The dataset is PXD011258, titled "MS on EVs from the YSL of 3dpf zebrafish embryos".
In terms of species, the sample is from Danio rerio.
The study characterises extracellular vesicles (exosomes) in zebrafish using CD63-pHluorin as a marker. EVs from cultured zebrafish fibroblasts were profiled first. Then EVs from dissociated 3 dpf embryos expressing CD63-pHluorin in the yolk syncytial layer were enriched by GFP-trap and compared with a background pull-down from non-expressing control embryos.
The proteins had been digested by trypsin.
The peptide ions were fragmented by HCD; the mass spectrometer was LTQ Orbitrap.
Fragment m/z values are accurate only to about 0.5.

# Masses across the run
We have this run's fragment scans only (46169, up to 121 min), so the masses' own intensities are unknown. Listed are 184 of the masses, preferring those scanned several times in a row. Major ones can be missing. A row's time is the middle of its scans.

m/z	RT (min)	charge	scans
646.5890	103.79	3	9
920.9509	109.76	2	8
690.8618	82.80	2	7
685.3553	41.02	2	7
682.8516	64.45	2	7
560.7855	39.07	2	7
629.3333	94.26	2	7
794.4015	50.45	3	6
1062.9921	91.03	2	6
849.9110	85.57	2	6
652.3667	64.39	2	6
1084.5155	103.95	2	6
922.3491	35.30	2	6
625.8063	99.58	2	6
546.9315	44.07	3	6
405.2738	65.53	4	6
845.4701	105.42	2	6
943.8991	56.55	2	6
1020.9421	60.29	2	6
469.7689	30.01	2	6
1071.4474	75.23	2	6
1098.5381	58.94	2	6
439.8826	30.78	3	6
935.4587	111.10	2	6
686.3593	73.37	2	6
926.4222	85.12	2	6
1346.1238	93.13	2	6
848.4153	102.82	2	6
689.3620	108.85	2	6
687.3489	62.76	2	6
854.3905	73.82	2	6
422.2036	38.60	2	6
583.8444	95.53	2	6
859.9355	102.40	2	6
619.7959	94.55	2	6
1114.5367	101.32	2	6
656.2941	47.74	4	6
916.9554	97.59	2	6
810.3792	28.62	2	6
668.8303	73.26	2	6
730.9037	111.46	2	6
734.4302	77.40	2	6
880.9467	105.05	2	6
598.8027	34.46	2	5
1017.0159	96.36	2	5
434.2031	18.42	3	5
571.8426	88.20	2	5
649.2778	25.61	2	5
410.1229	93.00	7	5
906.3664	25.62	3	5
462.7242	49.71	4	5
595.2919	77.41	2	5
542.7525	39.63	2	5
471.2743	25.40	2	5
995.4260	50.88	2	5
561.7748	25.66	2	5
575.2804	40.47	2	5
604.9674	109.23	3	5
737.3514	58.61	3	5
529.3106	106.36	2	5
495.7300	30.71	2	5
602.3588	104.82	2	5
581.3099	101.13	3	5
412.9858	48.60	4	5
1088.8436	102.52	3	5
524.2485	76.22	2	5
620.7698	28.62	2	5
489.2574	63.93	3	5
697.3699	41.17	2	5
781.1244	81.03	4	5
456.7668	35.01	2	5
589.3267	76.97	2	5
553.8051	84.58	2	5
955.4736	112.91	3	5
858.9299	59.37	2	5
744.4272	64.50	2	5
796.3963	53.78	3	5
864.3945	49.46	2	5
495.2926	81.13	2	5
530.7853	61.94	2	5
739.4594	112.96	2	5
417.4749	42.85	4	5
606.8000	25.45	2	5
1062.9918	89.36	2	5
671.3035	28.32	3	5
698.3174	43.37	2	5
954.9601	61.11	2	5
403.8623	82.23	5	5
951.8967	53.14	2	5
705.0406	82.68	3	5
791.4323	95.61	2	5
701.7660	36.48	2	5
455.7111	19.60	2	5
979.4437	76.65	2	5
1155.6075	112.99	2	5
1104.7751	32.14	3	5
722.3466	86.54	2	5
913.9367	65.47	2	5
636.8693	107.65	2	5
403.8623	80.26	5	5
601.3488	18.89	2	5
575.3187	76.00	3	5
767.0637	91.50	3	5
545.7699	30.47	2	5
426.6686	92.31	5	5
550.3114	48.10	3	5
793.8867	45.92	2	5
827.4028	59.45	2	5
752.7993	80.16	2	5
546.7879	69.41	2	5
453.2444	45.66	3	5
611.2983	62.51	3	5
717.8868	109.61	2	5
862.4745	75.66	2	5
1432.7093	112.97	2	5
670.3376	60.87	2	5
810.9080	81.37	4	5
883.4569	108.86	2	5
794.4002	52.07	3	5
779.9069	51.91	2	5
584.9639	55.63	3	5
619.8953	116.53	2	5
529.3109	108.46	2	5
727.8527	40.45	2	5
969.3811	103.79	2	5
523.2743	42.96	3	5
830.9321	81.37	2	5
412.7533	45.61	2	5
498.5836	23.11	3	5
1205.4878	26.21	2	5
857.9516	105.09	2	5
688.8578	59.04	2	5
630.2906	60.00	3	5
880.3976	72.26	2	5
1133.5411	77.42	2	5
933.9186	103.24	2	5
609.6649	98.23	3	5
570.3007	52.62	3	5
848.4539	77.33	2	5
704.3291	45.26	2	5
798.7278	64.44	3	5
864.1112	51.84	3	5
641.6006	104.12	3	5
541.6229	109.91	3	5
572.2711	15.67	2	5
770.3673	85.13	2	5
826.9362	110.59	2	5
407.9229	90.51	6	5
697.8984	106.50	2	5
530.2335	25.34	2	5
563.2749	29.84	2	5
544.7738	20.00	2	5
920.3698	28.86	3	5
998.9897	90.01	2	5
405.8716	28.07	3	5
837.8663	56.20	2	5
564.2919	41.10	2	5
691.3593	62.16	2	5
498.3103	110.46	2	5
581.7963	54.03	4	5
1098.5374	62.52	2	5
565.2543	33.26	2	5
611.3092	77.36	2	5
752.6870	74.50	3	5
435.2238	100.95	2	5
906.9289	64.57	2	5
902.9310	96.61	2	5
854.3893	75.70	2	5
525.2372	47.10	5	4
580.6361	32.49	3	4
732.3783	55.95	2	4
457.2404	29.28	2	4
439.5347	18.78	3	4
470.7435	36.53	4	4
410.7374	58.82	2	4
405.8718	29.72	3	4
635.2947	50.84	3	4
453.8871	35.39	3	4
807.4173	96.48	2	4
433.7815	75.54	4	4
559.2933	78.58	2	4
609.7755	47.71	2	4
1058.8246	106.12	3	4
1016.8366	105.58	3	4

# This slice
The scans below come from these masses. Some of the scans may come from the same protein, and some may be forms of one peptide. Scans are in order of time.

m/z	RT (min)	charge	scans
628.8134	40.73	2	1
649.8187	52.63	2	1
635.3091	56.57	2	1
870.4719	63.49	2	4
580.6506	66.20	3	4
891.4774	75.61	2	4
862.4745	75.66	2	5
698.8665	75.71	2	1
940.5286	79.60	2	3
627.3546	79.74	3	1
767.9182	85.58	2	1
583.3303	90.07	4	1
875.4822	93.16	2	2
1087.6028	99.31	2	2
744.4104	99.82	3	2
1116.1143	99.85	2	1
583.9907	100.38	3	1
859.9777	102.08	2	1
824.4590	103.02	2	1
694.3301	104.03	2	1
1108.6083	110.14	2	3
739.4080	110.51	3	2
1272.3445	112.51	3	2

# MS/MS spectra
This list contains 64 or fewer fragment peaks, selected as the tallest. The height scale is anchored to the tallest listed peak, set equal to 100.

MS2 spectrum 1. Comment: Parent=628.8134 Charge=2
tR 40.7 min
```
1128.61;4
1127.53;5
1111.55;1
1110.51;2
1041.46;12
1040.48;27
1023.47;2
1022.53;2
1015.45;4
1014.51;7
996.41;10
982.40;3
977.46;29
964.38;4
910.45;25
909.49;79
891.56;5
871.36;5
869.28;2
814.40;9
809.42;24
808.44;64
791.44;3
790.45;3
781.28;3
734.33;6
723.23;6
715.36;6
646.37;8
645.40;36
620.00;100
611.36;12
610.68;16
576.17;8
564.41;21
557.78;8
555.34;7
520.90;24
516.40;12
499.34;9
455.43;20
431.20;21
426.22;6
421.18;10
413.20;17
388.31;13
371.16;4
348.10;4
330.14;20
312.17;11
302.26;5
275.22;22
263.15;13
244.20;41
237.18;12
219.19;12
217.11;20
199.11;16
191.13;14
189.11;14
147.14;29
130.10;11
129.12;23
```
Explained peaks: y1 +K 147.14 | y2 +K 275.22 | y3 +L 388.31 | y4 +Q 516.40 | y5 +E 645.40 | y6 +Y 808.44 | y7 +T 909.49 | y7^2 455.43 | y8 +M 1040.48 | y8^2 520.90 | y9 +S 1127.53 | y9^2 564.41 | b2 +ES 217.11 | b3 +M 348.10 | b7 869.28 | b8 +L 982.40 | b9 +K 1110.51 | y1-H2O 129.12 | y4-NH3 499.34 | y6-H2O 790.45 | y7-H2O 891.56 | y8-H2O 1022.53 | y9-H2O^2 555.34 | b2-H2O 199.11 | b3-H2O 330.14 | b4-H2O 431.20 | b6-H2O 723.23 | b8-H2O 964.38 | a2 189.11 | a4 421.18 | prec-H2O^2 620.00 | y5 M+1 646.37 | y6 M+1 809.42 | y7 M+1 910.45 | y8 M+1 1041.46 | b9 M+1 1111.55 | y9 M+1 1128.61
ID: ESMTYEQLKK (99%)

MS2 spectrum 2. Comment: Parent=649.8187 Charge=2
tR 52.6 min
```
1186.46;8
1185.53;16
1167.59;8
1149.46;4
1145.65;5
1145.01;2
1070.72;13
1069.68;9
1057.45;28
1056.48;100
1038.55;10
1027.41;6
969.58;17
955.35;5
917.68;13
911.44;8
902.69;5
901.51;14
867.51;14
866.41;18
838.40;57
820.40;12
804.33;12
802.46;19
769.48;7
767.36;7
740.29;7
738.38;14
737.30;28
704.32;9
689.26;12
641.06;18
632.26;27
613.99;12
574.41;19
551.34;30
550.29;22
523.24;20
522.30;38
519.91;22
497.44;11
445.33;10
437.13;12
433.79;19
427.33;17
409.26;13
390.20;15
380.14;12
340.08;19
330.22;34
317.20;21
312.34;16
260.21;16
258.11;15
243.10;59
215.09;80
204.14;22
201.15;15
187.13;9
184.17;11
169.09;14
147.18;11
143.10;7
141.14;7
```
Explained peaks: y1 +K[Carbamidomethyl] 204.14 | y2 +L 317.20 | y3 +Q 445.33 | y4 +E 574.41 | y5 +Y 737.30 | y6 +T 838.40 | y7 +M 969.58 | y8 +S 1056.48 | y9 +E 1185.53 | b2 +LE 243.10 | b3 +S 330.22 | y1-NH3 187.13 | y3-H2O 427.33 | y6-H2O 820.40 | y9-H2O 1167.59 | a2 215.09 | prec-H2O^2 641.06 | y5 M+1 738.38 | y8 M+1 1057.45 | y9 M+1 1186.46
ID: LESMTYEQLK[Carbamidomethyl] (75%)

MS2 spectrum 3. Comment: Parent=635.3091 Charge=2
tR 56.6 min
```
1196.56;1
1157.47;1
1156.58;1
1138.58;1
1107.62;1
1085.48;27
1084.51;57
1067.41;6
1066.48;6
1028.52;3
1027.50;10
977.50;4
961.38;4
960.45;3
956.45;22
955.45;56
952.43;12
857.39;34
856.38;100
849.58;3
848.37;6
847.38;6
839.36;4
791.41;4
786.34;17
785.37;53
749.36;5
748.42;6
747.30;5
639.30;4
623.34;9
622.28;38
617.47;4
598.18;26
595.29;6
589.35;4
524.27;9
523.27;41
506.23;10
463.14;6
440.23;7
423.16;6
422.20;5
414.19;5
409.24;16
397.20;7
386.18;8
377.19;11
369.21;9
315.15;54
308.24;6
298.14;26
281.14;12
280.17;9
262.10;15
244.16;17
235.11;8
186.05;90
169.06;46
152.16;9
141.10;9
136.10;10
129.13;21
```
Explained peaks: y2 +DK 262.10 | y3 +F 409.24 | y4 +N 523.27 | y5 +V 622.28 | y6 +Y 785.37 | y7 +A 856.38 | y8 +V 955.45 | y9 +E 1084.51 | b2 +GQ 186.05 | b3 +E 315.15 | b4 +V 414.19 | b7 +AYV 747.30 | y1-H2O 129.13 | y2-H2O 244.16 | y4-NH3 506.23 | y7-NH3 839.36 | y9-H2O 1066.48 | b2-NH3 169.06 | b3-NH3 298.14 | b4-NH3 397.20 | a4 386.18 | imm(Y) 136.10 | y4 M+1 524.27 | y5 M+1 623.34 | y6 M+1 786.34 | y7 M+1 857.39 | y8 M+1 956.45 | y9 M+1 1085.48
ID: GQEVAYVNFDK (99%)

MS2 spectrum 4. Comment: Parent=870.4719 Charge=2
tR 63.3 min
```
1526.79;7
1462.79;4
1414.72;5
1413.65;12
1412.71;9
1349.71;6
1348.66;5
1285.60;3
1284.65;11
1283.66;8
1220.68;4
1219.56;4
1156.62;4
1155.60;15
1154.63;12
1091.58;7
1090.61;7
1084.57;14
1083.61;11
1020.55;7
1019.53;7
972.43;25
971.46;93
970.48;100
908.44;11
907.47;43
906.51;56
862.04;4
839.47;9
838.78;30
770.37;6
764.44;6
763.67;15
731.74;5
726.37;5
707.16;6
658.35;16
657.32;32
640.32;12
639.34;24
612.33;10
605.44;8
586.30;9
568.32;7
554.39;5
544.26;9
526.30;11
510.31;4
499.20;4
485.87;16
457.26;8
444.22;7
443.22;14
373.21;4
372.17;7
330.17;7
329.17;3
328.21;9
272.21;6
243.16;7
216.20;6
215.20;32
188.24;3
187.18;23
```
Explained peaks: y2 +PR 272.21 | y5 +GPK 554.39 | y7 +AT 726.37 | y9 +PM[Oxidation] 970.48 | y9^2 485.87 | y10 +I 1083.61 | y11 +A 1154.63 | y12 +E 1283.66 | y13 +E 1412.71 | y14^2 +I 763.67 | b2 +TI 215.20 | b3 +I 328.21 | b4 +E 457.26 | b5 +E 586.30 | b6 +A 657.32 | b7 +I 770.37 | b5-H2O 568.32 | b6-H2O 639.34 | a2 187.18 | a8 839.47 | b6-H2O M+1 640.32 | b6 M+1 658.35
ID: TIIEEAIPM[Oxidation]ATGPKPR (99%)

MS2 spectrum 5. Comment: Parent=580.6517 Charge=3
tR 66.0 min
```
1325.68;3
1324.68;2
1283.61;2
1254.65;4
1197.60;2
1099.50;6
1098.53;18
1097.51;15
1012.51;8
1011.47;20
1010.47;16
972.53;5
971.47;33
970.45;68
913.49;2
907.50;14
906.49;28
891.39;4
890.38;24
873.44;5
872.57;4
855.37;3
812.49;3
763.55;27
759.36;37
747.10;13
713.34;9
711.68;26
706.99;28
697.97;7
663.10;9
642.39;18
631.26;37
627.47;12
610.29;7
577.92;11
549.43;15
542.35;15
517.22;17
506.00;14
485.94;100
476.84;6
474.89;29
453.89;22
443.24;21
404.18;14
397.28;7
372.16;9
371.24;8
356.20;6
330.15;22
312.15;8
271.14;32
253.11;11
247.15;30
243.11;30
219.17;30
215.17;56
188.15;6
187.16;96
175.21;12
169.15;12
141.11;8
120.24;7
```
Same neutral mass as scan 4, at another charge, but 3 min later. The peaks in common include scan 4's b2, y9, y9^2, y12 and y14^2.
Explained peaks: y1 +R 175.21 | y8 873.44 | y9 +P 970.45 | y9^2 485.94 | y10^2 +I 542.35 | y11^2 +A 577.92 | y12 +E 1283.61 | y12^2 642.39 | y13^2 +E 706.99 | y14^2 +I 763.55 | b2 +TI 215.17 | y8-H2O 855.37 | y9-H2O^2 476.84 | y13-H2O^2 697.97 | a2 187.16 | y9 M+1 971.47
ID: TIIEEAIPM[Oxidation]ATGPKPR (55%); TIIEEAIPMATGPKP[Oxidation]R (15%)
The doubt is over which residue is modified.

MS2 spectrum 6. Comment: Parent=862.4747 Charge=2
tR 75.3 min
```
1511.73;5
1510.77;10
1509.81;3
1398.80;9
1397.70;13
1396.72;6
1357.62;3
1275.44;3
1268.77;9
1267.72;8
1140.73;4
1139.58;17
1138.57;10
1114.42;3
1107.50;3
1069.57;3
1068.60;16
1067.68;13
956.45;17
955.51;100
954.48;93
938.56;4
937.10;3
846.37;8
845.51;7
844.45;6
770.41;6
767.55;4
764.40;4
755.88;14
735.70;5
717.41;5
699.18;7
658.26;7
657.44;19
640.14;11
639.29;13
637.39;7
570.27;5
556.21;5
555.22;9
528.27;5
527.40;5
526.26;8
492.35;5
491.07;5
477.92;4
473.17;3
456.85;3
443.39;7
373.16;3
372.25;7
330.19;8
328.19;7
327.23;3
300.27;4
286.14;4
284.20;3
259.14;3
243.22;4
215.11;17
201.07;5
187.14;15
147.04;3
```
Against scan 4, this peptide measures about 15.99 Da lighter. Shared peaks include scan 4's b2, b3, b6 and b7. Shifted by that mass, divided by the ion's charge: that scan's y9 to 954.48, y9^2 to 477.92, y10 to 1067.68, y11 to 1138.57, y12 to 1267.72.
Explained peaks: y9 954.48 | y9^2 477.92 | y10 +I 1067.68 | y11 +A 1138.57 | y12 +E 1267.72 | y13 +E 1396.72 | y14 +I 1509.81 | y14^2 755.88 | b2 +TI 215.11 | b3 +I 328.19 | b6 +EEA 657.44 | b7 +I 770.41 | y6-H2O 637.39 | b6-H2O 639.29 | a2 187.14 | a3 300.27 | b6 M+1 658.26
ID: TIIEEAIPMATGPKPR (90%)

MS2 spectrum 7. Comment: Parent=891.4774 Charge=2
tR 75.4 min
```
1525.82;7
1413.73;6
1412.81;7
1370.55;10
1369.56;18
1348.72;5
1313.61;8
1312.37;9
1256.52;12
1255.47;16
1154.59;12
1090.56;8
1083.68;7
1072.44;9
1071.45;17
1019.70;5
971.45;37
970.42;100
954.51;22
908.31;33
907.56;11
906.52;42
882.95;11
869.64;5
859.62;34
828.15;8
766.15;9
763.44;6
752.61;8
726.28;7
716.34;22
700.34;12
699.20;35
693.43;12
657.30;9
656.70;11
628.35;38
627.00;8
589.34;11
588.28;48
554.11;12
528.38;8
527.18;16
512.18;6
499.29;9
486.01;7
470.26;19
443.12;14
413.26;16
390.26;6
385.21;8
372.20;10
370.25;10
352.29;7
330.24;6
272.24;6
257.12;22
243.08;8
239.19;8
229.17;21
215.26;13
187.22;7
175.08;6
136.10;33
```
Relative to scan 4, the neutral mass is about 42.01 Da heavier. The peaks in common include scan 4's y5, y7, y9, y9^2, y10, y11, y13 and y14^2. Shifted by that mass: scan 4's b2 to 257.12, b3 to 370.25, b4 to 499.29, b5 to 628.35, b6 to 699.20.
Explained peaks: y1 +R 175.08 | y2 +P 272.24 | y5 +GPK 554.11 | y7 +AT 726.28 | y9 +PM[Oxidation] 970.42 | y9^2 486.01 | y10 +I 1083.68 | y11 +A 1154.59 | y13 +EE 1412.81 | y14 +I 1525.82 | y14^2 763.44 | b2 +[Acetyl]-TI 257.12 | b3 +I 370.25 | b4 +E 499.29 | b5 +E 628.35 | b6 +A 699.20 | b2-H2O 239.19 | b3-H2O 352.29 | a2 229.17 | b6 M+1 700.34 | y9 M+1 971.45 | y13 M+1 1413.73
ID: [Acetyl]-TIIEEAIPM[Oxidation]ATGPKPR (85%)

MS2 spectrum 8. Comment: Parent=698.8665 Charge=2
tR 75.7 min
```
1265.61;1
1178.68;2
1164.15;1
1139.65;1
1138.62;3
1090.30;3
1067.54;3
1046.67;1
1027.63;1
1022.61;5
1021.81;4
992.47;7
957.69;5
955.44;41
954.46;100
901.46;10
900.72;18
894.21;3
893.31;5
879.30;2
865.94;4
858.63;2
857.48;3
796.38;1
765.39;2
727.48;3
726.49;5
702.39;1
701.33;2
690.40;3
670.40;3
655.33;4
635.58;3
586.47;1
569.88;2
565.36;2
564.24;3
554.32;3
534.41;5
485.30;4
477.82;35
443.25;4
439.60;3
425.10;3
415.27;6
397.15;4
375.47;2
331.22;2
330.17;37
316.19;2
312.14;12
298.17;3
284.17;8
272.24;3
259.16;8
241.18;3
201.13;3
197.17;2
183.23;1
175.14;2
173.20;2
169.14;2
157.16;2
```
Compared with scan 6, this peptide measures about 327.22 Da lighter. Recurring here: scan 6's y9, y9^2, y10 and y11. Shifted by that mass: scan 6's b6 to 330.17 (b3 here), b7 to 443.25 (b4 here).
Explained peaks: y1 +R 175.14 | y2 +P 272.24 | y5 +GPK 554.32 | y6 +T 655.33 | y7 +A 726.49 | y8 +M 857.48 | y9 +P 954.46 | y9^2 477.82 | y10 +I 1067.54 | y10^2 534.41 | y11 +A 1138.62 | y11^2 569.88 | b2 +EE 259.16 | b3 +A 330.17 | b4 +I 443.25 | b9 900.72 | y1-H2O 157.16 | b2-H2O 241.18 | b3-H2O 312.14 | b4-H2O 425.10 | a4 415.27 | y8 M+1 858.63 | y9 M+1 955.44 | y11 M+1 1139.65
ID: EEAIPMATGPKPR (99%)

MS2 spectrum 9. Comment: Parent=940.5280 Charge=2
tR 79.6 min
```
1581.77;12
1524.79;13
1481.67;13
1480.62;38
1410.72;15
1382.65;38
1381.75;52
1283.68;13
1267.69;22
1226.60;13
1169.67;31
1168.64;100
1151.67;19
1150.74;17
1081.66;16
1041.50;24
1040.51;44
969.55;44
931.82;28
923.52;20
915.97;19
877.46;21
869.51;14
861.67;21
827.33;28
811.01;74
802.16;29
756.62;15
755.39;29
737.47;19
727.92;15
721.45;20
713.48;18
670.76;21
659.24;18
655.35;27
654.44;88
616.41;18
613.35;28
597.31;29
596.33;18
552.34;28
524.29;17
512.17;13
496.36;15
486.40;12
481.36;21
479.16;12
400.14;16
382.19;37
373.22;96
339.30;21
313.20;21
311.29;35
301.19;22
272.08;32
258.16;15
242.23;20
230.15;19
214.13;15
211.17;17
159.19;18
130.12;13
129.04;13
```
Explained peaks: y3 +PEK 373.22 | y4 +L 486.40 | y6 +PA 654.44 | y7 +T 755.39 | y9 +TI 969.55 | y10 +A 1040.51 | y11 +Q 1168.64 | y12 +V 1267.69 | y13 +N 1381.75 | b3 +VAA 242.23 | b4 +A 313.20 | b5 +S 400.14 | b7 +VN 613.35 | b13 1226.60 | y1-H2O 129.04 | y2-H2O 258.16 | y7-H2O 737.47 | y16-H2O^2 811.01 | b5-H2O 382.19 | b6-H2O 481.36 | b7-NH3 596.33 | a3 214.13 | prec-H2O^2 931.82 | y6 M+1 655.35 | y10 M+1 1041.50 | y11 M+1 1169.67 | y13 M+1 1382.65
ID: VAAASVNVQATITPALPEK (99%)

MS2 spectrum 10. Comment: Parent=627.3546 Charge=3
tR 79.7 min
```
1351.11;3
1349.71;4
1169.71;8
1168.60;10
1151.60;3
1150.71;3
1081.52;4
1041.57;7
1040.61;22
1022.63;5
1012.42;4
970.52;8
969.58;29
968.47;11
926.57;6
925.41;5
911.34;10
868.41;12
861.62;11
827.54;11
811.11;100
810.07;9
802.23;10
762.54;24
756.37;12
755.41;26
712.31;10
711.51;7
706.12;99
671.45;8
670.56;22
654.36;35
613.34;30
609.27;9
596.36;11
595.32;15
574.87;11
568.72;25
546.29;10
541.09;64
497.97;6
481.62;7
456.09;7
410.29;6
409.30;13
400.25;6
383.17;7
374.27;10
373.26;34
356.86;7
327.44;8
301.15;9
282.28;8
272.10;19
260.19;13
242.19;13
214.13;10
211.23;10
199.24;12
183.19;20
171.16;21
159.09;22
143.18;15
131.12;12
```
Same neutral mass as scan 9, at another charge and at about the same time. Recurring here: that scan's b5, b7, y3, y6, y7, y9, y10 and y11.
Explained peaks: y3 +PEK 373.26 | y6 +PAL 654.36 | y7 +T 755.41 | y8 +I 868.41 | y9 +T 969.58 | y10 +A 1040.61 | y11 +Q 1168.60 | b2 +VA 171.16 | b3 +A 242.19 | b5 +AS 400.25 | b7 +VN 613.34 | b8 +V 712.31 | b8^2 356.86 | b11 +QAT 1012.42 | y10-H2O 1022.63 | y11-H2O 1150.71 | y11-NH3 1151.60 | y16-H2O^2 811.11 | b5-NH3 383.17 | b7-H2O 595.32 | b11-H2O^2 497.97 | a2 143.18 | a3 214.13 | y3 M+1 374.27 | y7 M+1 756.37 | y9 M+1 970.52 | y10 M+1 1041.57 | y11 M+1 1169.71
ID: VAAASVNVQATITPALPEK (99%)

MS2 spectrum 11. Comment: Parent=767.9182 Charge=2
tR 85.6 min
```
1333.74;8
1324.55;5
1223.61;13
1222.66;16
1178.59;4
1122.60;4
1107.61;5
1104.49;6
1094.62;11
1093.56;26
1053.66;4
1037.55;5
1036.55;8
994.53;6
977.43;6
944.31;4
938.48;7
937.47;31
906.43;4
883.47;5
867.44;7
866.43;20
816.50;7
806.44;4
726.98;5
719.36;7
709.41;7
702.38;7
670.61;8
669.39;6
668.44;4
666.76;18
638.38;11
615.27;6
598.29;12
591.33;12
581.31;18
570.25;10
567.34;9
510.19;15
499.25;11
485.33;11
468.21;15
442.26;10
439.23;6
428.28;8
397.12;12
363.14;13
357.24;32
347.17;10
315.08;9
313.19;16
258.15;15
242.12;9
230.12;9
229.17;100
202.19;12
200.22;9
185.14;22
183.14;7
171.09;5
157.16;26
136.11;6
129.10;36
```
Explained peaks: y2 +PL 229.17 | y3 +K 357.24 | y4 +A 428.28 | y5 +Y 591.33 | y6 +Q 719.36 | y7 +F 866.43 | y8 +A 937.47 | y9 +V 1036.55 | y10 +G 1093.56 | y11 +E 1222.66 | b2 +AL 185.14 | b3 +Q 313.19 | b4 +E 442.26 | b5 +G 499.25 | b6 +V 598.29 | b7 +A 669.39 | b8 +F 816.50 | b10 +QY 1107.61 | b11 +A 1178.59 | y12-NH3 1333.74 | b6-NH3 581.31 | a2 157.16 | a6 570.25 | imm(Y) 136.11 | y7 M+1 867.44 | y8 M+1 938.48 | y9 M+1 1037.55 | y10 M+1 1094.62 | y11 M+1 1223.61
ID: ALQEGVAFQYAKPL (99%)

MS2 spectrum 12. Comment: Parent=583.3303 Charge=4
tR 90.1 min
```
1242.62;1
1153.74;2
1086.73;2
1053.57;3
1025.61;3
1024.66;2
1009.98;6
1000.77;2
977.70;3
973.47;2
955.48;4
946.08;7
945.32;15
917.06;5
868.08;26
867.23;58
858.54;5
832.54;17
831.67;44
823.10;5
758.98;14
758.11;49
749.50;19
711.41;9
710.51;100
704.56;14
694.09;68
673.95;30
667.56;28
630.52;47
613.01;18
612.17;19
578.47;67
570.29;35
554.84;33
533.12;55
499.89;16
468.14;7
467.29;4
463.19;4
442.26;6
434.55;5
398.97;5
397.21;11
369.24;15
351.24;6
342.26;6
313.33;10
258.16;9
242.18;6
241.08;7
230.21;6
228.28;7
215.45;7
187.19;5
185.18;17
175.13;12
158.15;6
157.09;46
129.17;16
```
Compared with scan 11, this peptide measures about 795.47 Da heavier. Recurring here: scan 11's b2, b3 and b4. Shifted by that mass: that scan's y2 to 1024.66 (y9 here).
Explained peaks: y1 +R 175.13 | y6^2 351.24 | y9 +PLL 1024.66 | y12^2 +YAK 694.09 | y12^3 463.19 | y13^2 +Q 758.11 | y14^2 +F 831.67 | y15^2 +A 867.23 | y15^3 578.47 | y17^2 +GV 945.32 | b2 +AL 185.18 | b3 +Q 313.33 | b4 +E 442.26 | y13-H2O^3 499.89 | a2 or y1-H2O 157.09 | y11^2 or y5-H2O 612.17 | y5 or y17^3 630.52
ID: ALQEGVAFQYAKPLLAAEVRR (99%)

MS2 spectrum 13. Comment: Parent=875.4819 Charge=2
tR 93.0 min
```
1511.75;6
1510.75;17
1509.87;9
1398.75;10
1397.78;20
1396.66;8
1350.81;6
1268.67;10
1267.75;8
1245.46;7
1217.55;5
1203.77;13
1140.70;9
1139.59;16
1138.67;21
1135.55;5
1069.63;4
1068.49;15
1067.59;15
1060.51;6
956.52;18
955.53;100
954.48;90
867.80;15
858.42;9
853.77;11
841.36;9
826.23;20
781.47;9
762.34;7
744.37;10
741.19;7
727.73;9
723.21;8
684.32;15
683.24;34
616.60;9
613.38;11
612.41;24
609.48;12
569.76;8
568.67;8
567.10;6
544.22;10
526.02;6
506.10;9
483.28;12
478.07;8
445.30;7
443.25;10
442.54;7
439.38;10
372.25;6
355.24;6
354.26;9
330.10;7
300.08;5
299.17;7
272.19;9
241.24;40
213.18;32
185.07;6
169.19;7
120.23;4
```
Relative to scan 6, the neutral mass is about 26.01 Da heavier. Recurring here: scan 6's y9, y9^2, y10, y11, y12, y13 and y14. Moved by the same mass: that scan's b2 to 241.24, b3 to 354.26, b6 to 683.24.
Explained peaks: y2 +PR 272.19 | y9 954.48 | y9^2 478.07 | y10 +I 1067.59 | y11 +A 1138.67 | y12 +E 1267.75 | y13 +E 1396.66 | y14 +I 1509.87 | b2 +[Delta:H(2)C(2)]-TI 241.24 | b3 +I 354.26 | b4 +E 483.28 | b5 +E 612.41 | b6 +A 683.24 | b13 1350.81 | a2 213.18 | b5 M+1 613.38 | b6 M+1 684.32 | y11 M+1 1139.59
ID: [Delta:H(2)C(2)]-TIIEEAIPMATGPKPR (85%)

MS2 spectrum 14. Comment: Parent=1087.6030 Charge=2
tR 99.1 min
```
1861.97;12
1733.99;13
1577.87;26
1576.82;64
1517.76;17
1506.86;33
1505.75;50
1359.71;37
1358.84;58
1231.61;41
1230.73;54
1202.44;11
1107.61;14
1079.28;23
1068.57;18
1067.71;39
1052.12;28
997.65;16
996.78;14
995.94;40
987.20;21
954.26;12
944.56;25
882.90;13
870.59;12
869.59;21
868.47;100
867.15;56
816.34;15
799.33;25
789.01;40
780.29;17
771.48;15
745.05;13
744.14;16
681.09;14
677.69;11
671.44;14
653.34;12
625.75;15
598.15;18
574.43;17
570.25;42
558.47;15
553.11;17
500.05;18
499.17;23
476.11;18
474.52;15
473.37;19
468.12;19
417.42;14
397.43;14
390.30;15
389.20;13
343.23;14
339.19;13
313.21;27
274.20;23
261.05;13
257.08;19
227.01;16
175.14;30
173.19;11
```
Against scan 12, the neutral mass is about 156.10 Da lighter. Shared peaks include scan 12's b3 and y1. Moved by the same mass, divided by the ion's charge: that scan's y9 to 868.47 (y8 here), y15^2 to 789.01 (y14^2 here), y17^2 to 867.15 (y16^2 here).
Explained peaks: y1 +R 175.14 | y2 +V 274.20 | y7 771.48 | y8 +P 868.47 | y10 +AK 1067.71 | y11 +Y 1230.73 | y12 +Q 1358.84 | y13 +F 1505.75 | y14 +A 1576.82 | y14^2 789.01 | y16^2 +GV 867.15 | y17 +E 1861.97 | y18^2 +Q 995.94 | y19^2 +L 1052.12 | b3 +ALQ 313.21 | b5 +EG 499.17 | b8 +VAF 816.34 | b9 +Q 944.56 | b10 +Y 1107.61 | y2-NH3 257.08 | b8-NH3 799.33 | a6 570.25 | y8 M+1 869.59 | y10 M+1 1068.57 | y11 M+1 1231.61 | y12 M+1 1359.71 | y13 M+1 1506.86 | y14 M+1 1577.87
ID: ALQEGVAFQYAKPLLAAEVR (99%)

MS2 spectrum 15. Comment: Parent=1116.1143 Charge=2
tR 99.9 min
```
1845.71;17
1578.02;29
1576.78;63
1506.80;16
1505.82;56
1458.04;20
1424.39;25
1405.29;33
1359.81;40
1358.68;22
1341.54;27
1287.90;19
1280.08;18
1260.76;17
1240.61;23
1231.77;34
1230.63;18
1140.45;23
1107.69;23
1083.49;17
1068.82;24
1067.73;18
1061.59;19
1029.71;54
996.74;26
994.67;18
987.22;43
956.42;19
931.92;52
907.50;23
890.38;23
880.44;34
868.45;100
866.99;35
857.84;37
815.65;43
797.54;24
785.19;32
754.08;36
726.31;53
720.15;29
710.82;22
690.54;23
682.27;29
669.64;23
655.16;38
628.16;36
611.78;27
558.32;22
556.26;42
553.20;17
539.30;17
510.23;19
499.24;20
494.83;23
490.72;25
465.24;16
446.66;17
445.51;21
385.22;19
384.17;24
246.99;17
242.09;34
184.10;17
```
Compared with scan 14, the neutral mass is about 57.02 Da heavier. Shared peaks include that scan's y8, y10, y11, y12, y13, y14 and y16^2. Shifted by that mass: scan 14's b5 to 556.26.
Explained peaks: y8 868.45 | y9 +K 996.74 | y10 +A 1067.73 | y11 +Y 1230.63 | y12 +Q 1358.68 | y13 +F 1505.82 | y14 +A 1576.78 | y16^2 +GV 866.99 | y17^2 +E 931.92 | b2 +[Carbamidomethyl]-AL 242.09 | b4 +QE 499.24 | b5 +G 556.26 | b6 +V 655.16 | b7 +A 726.31 | b12^2 682.27 | b5-NH3 539.30 | y13 M+1 1506.80
ID: [Carbamidomethyl]-ALQEGVAFQYAKPLLAAEVR (70%)

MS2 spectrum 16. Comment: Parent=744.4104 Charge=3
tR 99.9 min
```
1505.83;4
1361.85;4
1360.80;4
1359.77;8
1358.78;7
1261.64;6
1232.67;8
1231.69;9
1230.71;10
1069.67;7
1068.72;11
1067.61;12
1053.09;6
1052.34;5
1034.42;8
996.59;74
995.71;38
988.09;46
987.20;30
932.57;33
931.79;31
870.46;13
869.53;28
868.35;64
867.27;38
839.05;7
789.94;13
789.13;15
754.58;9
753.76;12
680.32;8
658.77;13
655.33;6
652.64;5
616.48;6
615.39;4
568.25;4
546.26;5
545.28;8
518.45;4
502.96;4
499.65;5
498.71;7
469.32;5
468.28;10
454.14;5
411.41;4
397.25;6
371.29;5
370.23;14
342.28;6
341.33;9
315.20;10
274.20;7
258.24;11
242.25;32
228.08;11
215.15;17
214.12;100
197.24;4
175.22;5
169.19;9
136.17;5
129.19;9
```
Compared with scan 14, the neutral mass is about 57.02 Da heavier. The peaks in common include scan 14's y10, y11, y12, y13, y14^2, y16^2, y18^2 and y19^2. Shifted by that mass: that scan's b3 to 370.23.
Explained peaks: y1 +R 175.22 | y2 +V 274.20 | y5 +AAE 545.28 | y8 +PLL 868.35 | y9 +K 996.59 | y9^2 498.71 | y10 +A 1067.61 | y11 +Y 1230.71 | y12 +Q 1358.78 | y12^2 680.32 | y13 +F 1505.83 | y13^2 753.76 | y13^3 502.96 | y14^2 +A 789.13 | y16^2 +GV 867.27 | y17^2 +E 931.79 | y18^2 +Q 995.71 | y19^2 +L 1052.34 | b1 +[Carbamidomethyl]-A 129.19 | b2 +L 242.25 | b3 +Q 370.23 | b6 +EGV 655.33 | a2 214.12 | imm(Y) 136.17 | y8 M+1 869.53 | y10 M+1 1068.72
ID: [Carbamidomethyl]-ALQEGVAFQYAKPLLAAEVR (85%)

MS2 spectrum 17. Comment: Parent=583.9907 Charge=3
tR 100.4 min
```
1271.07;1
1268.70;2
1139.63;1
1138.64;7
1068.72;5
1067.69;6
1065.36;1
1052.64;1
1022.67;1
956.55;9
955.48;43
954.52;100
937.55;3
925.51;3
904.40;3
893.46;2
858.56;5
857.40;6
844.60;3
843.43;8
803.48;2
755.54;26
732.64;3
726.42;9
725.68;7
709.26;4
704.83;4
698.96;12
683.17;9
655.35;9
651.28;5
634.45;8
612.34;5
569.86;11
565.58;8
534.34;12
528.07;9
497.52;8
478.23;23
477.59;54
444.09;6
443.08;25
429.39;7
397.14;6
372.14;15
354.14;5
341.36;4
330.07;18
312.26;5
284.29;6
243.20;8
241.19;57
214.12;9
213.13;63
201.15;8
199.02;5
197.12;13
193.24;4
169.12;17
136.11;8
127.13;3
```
The same neutral mass as scan 13, in a different charge state, but 7 min later. Shared peaks include that scan's b2, b3, b5, y9, y9^2, y10 and y11.
Explained peaks: y6 655.35 | y7 +A 726.42 | y8 +M 857.40 | y8^2 429.39 | y9 +P 954.52 | y9^2 477.59 | y10 +I 1067.69 | y10^2 534.34 | y11 +A 1138.64 | y11^2 569.86 | y12^2 +E 634.45 | y13^2 +E 698.96 | y14^2 +I 755.54 | b2 +[Delta:H(2)C(2)]-TI 241.19 | b3 +I 354.14 | b5 +EE 612.34 | b8 +AIP 893.46 | y9-NH3 937.55 | a2 213.13 | y9 M+1 955.48 | y11 M+1 1139.63
ID: [Delta:H(2)C(2)]-TIIEEAIPMATGPKPR (80%)

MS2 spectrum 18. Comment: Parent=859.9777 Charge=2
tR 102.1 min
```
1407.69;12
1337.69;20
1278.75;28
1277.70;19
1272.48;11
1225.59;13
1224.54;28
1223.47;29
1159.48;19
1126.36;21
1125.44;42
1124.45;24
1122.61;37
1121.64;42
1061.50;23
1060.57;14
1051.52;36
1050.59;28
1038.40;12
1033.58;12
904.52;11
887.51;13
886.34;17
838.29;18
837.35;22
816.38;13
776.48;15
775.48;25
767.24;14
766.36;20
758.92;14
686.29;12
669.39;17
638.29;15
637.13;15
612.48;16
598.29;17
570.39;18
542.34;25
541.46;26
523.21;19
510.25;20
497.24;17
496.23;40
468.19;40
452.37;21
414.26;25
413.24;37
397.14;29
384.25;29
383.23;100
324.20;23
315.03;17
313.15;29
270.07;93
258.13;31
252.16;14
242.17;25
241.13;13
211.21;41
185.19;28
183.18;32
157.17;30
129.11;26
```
Against scan 11, this peptide measures about 184.12 Da heavier. The peaks in common include scan 11's b2, b3, b6, b7 and b8. Moved by the same mass: that scan's y2 to 413.24 (y4 here), y3 to 541.46 (y5 here), y4 to 612.48 (y6 here), y5 to 775.48 (y7 here), y7 to 1050.59 (y9 here).
Explained peaks: y4 413.24 | y5 +K 541.46 | y6 +A 612.48 | y7 +Y 775.48 | y8^2 +Q 452.37 | y9 +F 1050.59 | y10 +A 1121.64 | y12 +GV 1277.70 | b2 +AL 185.19 | b3 +Q 313.15 | b6 +EGV 598.29 | b7 +A 669.39 | b8 +F 816.38 | y9-NH3 1033.58 | a2 157.17 | a6 570.39 | b14^2 or y14-H2O^2 758.92 | y7 M+1 776.48 | y10 M+1 1122.61
ID: ALQEGVAFQYAKPLLA (99%)

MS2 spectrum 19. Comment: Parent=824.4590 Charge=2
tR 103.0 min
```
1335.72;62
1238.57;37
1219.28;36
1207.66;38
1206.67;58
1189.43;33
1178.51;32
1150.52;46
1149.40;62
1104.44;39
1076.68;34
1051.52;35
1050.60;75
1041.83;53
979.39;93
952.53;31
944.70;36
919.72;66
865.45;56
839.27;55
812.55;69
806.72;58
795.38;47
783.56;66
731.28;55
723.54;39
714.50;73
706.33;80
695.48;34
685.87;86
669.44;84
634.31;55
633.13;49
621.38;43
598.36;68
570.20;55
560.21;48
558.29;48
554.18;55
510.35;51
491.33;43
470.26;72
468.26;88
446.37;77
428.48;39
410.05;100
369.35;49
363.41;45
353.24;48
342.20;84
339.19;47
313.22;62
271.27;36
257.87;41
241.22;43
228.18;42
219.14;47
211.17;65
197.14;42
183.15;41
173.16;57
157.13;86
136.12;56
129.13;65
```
Relative to scan 18, this peptide measures about 71.04 Da lighter. Shared peaks include scan 18's b3, b6 and b7. Moved by the same mass: scan 18's y4 to 342.20 (y3 here), y5 to 470.26 (y4 here), y9 to 979.39 (y8 here), y10 to 1050.60 (y9 here), y12 to 1206.67 (y11 here).
Explained peaks: y3 +PLL 342.20 | y4 +K 470.26 | y8 979.39 | y9 +A 1050.60 | y10 +V 1149.40 | y11 +G 1206.67 | y12 +E 1335.72 | b3 +ALQ 313.22 | b6 +EGV 598.36 | b7 +A 669.44 | b11 1178.51 | a2 157.13 | imm(Y) 136.12 | y9 M+1 1051.52 | y10 M+1 1150.52 | y11 M+1 1207.66
ID: ALQEGVAFQYAKPLL (99%)

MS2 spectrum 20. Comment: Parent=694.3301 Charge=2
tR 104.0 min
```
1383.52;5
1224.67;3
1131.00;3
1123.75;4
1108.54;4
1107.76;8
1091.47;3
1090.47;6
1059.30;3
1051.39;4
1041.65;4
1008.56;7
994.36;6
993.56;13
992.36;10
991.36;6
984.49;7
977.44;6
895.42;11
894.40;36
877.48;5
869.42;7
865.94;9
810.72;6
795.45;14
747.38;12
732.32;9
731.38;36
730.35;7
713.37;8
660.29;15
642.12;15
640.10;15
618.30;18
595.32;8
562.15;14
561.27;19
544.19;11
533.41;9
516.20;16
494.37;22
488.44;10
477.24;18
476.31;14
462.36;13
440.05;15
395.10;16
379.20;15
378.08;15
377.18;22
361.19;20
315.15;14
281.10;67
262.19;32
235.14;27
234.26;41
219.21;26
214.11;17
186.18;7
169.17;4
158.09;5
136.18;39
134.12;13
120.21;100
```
Explained peaks: y1 +D 134.12 | y2 +F 281.10 | y3 +N 395.10 | y4 +V 494.37 | b5 561.27 | b6 +V 660.29 | b7 +A 731.38 | b8 +Y 894.40 | b9 +V 993.56 | y3-H2O 377.18 | y4-NH3 477.24 | b5-NH3 544.19 | b7-H2O 713.37 | b8-NH3 877.48 | b10-NH3 1090.47 | a2 219.21 | imm(F) 120.21 | imm(Y) 136.18 | b7 M+1 732.32 | b8 M+1 895.42 | b9 M+1 994.36 | b10-NH3 M+1 1091.47
ID: VFGQEVAYVNFD (99%)

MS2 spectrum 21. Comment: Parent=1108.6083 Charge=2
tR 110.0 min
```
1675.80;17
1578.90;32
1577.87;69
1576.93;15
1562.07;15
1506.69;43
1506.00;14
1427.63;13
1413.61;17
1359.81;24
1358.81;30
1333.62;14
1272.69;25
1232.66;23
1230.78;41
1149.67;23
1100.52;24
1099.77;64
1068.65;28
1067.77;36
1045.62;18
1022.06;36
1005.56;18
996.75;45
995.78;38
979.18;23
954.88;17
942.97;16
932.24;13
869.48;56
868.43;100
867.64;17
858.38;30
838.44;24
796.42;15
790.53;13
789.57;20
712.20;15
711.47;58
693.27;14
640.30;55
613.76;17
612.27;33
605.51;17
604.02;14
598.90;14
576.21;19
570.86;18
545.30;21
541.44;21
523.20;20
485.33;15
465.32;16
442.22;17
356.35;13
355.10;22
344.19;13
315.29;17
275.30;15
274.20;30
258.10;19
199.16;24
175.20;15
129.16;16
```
Compared with scan 16, this peptide measures about 15.01 Da lighter. Shared peaks include scan 16's y5, y8, y9, y10, y11, y12, y13 and y18^2. Moved by the same mass: scan 16's b3 to 355.10, b6 to 640.30.
Explained peaks: y1 +R 175.20 | y2 +V 274.20 | y5 +AAE 545.30 | y8 +PLL 868.43 | y9 +K 996.75 | y10 +A 1067.77 | y11 +Y 1230.78 | y12 +Q 1358.81 | y13 +F 1506.00 | y14 +A 1576.93 | y15 +V 1675.80 | y15^2 838.44 | y18^2 +QEG 995.78 | b3 +[Acetyl]-ALQ 355.10 | b5 +EG 541.44 | b6 +V 640.30 | b7 +A 711.47 | b8 +F 858.38 | b10 +QY 1149.67 | b5-H2O 523.20 | b7-H2O 693.27 | b13-H2O 1427.63 | a2 199.16 | prec-H2O^2 1099.77 | y8 M+1 869.48 | y10 M+1 1068.65 | y12 M+1 1359.81
ID: [Acetyl]-ALQEGVAFQYAKPLLAAEVR (65%)

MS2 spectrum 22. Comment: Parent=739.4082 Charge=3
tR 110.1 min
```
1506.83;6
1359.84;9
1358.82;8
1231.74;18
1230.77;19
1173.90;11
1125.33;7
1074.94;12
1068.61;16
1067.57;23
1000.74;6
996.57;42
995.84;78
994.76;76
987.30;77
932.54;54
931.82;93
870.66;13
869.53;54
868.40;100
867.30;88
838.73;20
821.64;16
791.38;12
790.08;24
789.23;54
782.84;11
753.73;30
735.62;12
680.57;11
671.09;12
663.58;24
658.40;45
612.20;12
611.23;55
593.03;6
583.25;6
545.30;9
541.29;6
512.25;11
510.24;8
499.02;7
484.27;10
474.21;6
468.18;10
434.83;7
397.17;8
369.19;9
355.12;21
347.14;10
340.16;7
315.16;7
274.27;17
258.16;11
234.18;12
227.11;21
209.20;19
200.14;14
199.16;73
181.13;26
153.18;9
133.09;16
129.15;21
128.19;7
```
Against scan 16, the neutral mass is about 15.01 Da lighter. Recurring here: that scan's y10, y11, y12, y13^2, y14^2, y16^2, y17^2 and y18^2. Moved by the same mass: that scan's b2 to 227.11, b3 to 355.12.
Explained peaks: y2 +VR 274.27 | y4 +AE 474.21 | y5 +A 545.30 | y6 +L 658.40 | y8 +PL 868.40 | y8^2 434.83 | y9 +K 996.57 | y9^2 499.02 | y10 +A 1067.57 | y11 +Y 1230.77 | y12 +Q 1358.82 | y13^2 +F 753.73 | y14^2 +A 789.23 | y15^2 +V 838.73 | y16^2 +G 867.30 | y17^2 +E 931.82 | y18^2 +Q 995.84 | b2 +[Acetyl]-AL 227.11 | b3 +Q 355.12 | b4 +E 484.27 | b5 +G 541.29 | b11^2 611.23 | y12-H2O^2 671.09 | a2 199.16 | y8 M+1 869.53 | y10 M+1 1068.61 | y11 M+1 1231.74
ID: [Acetyl]-ALQEGVAFQYAKPLLAAEVR (80%)

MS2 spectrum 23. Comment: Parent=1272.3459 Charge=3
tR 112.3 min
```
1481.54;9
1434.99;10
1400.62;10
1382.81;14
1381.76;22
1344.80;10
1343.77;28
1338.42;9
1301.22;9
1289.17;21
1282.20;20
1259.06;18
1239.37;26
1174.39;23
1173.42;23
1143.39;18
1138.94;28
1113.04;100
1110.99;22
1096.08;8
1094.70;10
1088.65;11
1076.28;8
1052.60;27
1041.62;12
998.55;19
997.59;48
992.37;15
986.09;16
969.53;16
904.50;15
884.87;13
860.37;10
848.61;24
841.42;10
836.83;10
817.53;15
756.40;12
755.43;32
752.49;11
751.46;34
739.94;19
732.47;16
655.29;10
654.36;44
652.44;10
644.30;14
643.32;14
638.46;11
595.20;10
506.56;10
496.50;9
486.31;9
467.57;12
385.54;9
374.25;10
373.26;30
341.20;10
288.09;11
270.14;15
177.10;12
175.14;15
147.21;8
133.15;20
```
Explained peaks: y1 +K 147.21 | y3 +PE 373.26 | y4 +L 486.31 | y6 +PA 654.36 | y7 +T 755.43 | y9 +TI 969.53 | y13 1381.76 | b7 652.44 | b8 +V 751.46 | b9 +P 848.61 | b21^2 1088.65 | y3 M+1 374.25 | y6 M+1 655.29 | b8 M+1 752.49 | y7 M+1 756.40 | y13 M+1 1382.81
ID: ILPTAVGVPMEFSWYTAAVAAASVNVQATITPALPEK via the M+1 peak (90%)

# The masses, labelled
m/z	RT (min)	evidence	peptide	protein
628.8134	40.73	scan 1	ESMTYEQLKK	vtg1
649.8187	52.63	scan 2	LESMTYEQLK[Carbamidomethyl] (uncertain)	vtg1, if the peptide is right
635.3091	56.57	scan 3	GQEVAYVNFDK	vtg1
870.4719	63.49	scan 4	TIIEEAIPM[Oxidation]ATGPKPR	vtg1
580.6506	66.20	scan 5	TIIEEAIPM[Oxidation]ATGPKPR (uncertain)	vtg1, if the peptide is right
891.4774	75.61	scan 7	[Acetyl]-TIIEEAIPM[Oxidation]ATGPKPR	vtg1
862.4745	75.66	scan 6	TIIEEAIPMATGPKPR	vtg1
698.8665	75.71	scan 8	EEAIPMATGPKPR	vtg1
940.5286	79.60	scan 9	VAAASVNVQATITPALPEK	vtg1
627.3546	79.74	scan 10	VAAASVNVQATITPALPEK	vtg1
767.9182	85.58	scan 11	ALQEGVAFQYAKPL	vtg1
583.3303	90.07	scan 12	ALQEGVAFQYAKPLLAAEVRR	vtg1
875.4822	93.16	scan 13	[Delta:H(2)C(2)]-TIIEEAIPMATGPKPR	vtg1
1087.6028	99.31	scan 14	ALQEGVAFQYAKPLLAAEVR	vtg1
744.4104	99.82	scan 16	[Carbamidomethyl]-ALQEGVAFQYAKPLLAAEVR	vtg1
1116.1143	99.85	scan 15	[Carbamidomethyl]-ALQEGVAFQYAKPLLAAEVR (uncertain)	vtg1, if the peptide is right
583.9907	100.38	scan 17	[Delta:H(2)C(2)]-TIIEEAIPMATGPKPR (uncertain)	vtg1, if the peptide is right
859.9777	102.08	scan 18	ALQEGVAFQYAKPLLA	vtg1
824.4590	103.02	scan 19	ALQEGVAFQYAKPLL	vtg1
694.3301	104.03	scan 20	VFGQEVAYVNFD	vtg1
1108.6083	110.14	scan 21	[Acetyl]-ALQEGVAFQYAKPLLAAEVR (uncertain)	vtg1, if the peptide is right
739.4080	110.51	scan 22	[Acetyl]-ALQEGVAFQYAKPLLAAEVR (uncertain)	vtg1, if the peptide is right
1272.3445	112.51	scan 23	ILPTAVGVPMEFSWYTAAVAAASVNVQATITPALPEK via the M+1 peak	vtg1

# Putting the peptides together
- Scans 1, 3, 4, 6, 7, 8, 9, 10, 11, 12, 13, 14, 16, 18, 19, 20 and 23: 12 peptides of Vitellogenin 1 (vtg1, Q1LWN2). These scans cover residues 733-761, 770-827 and 829-838 of its 1362 residues. Scans 2, 5, 15, 17, 21 and 22 may belong here too.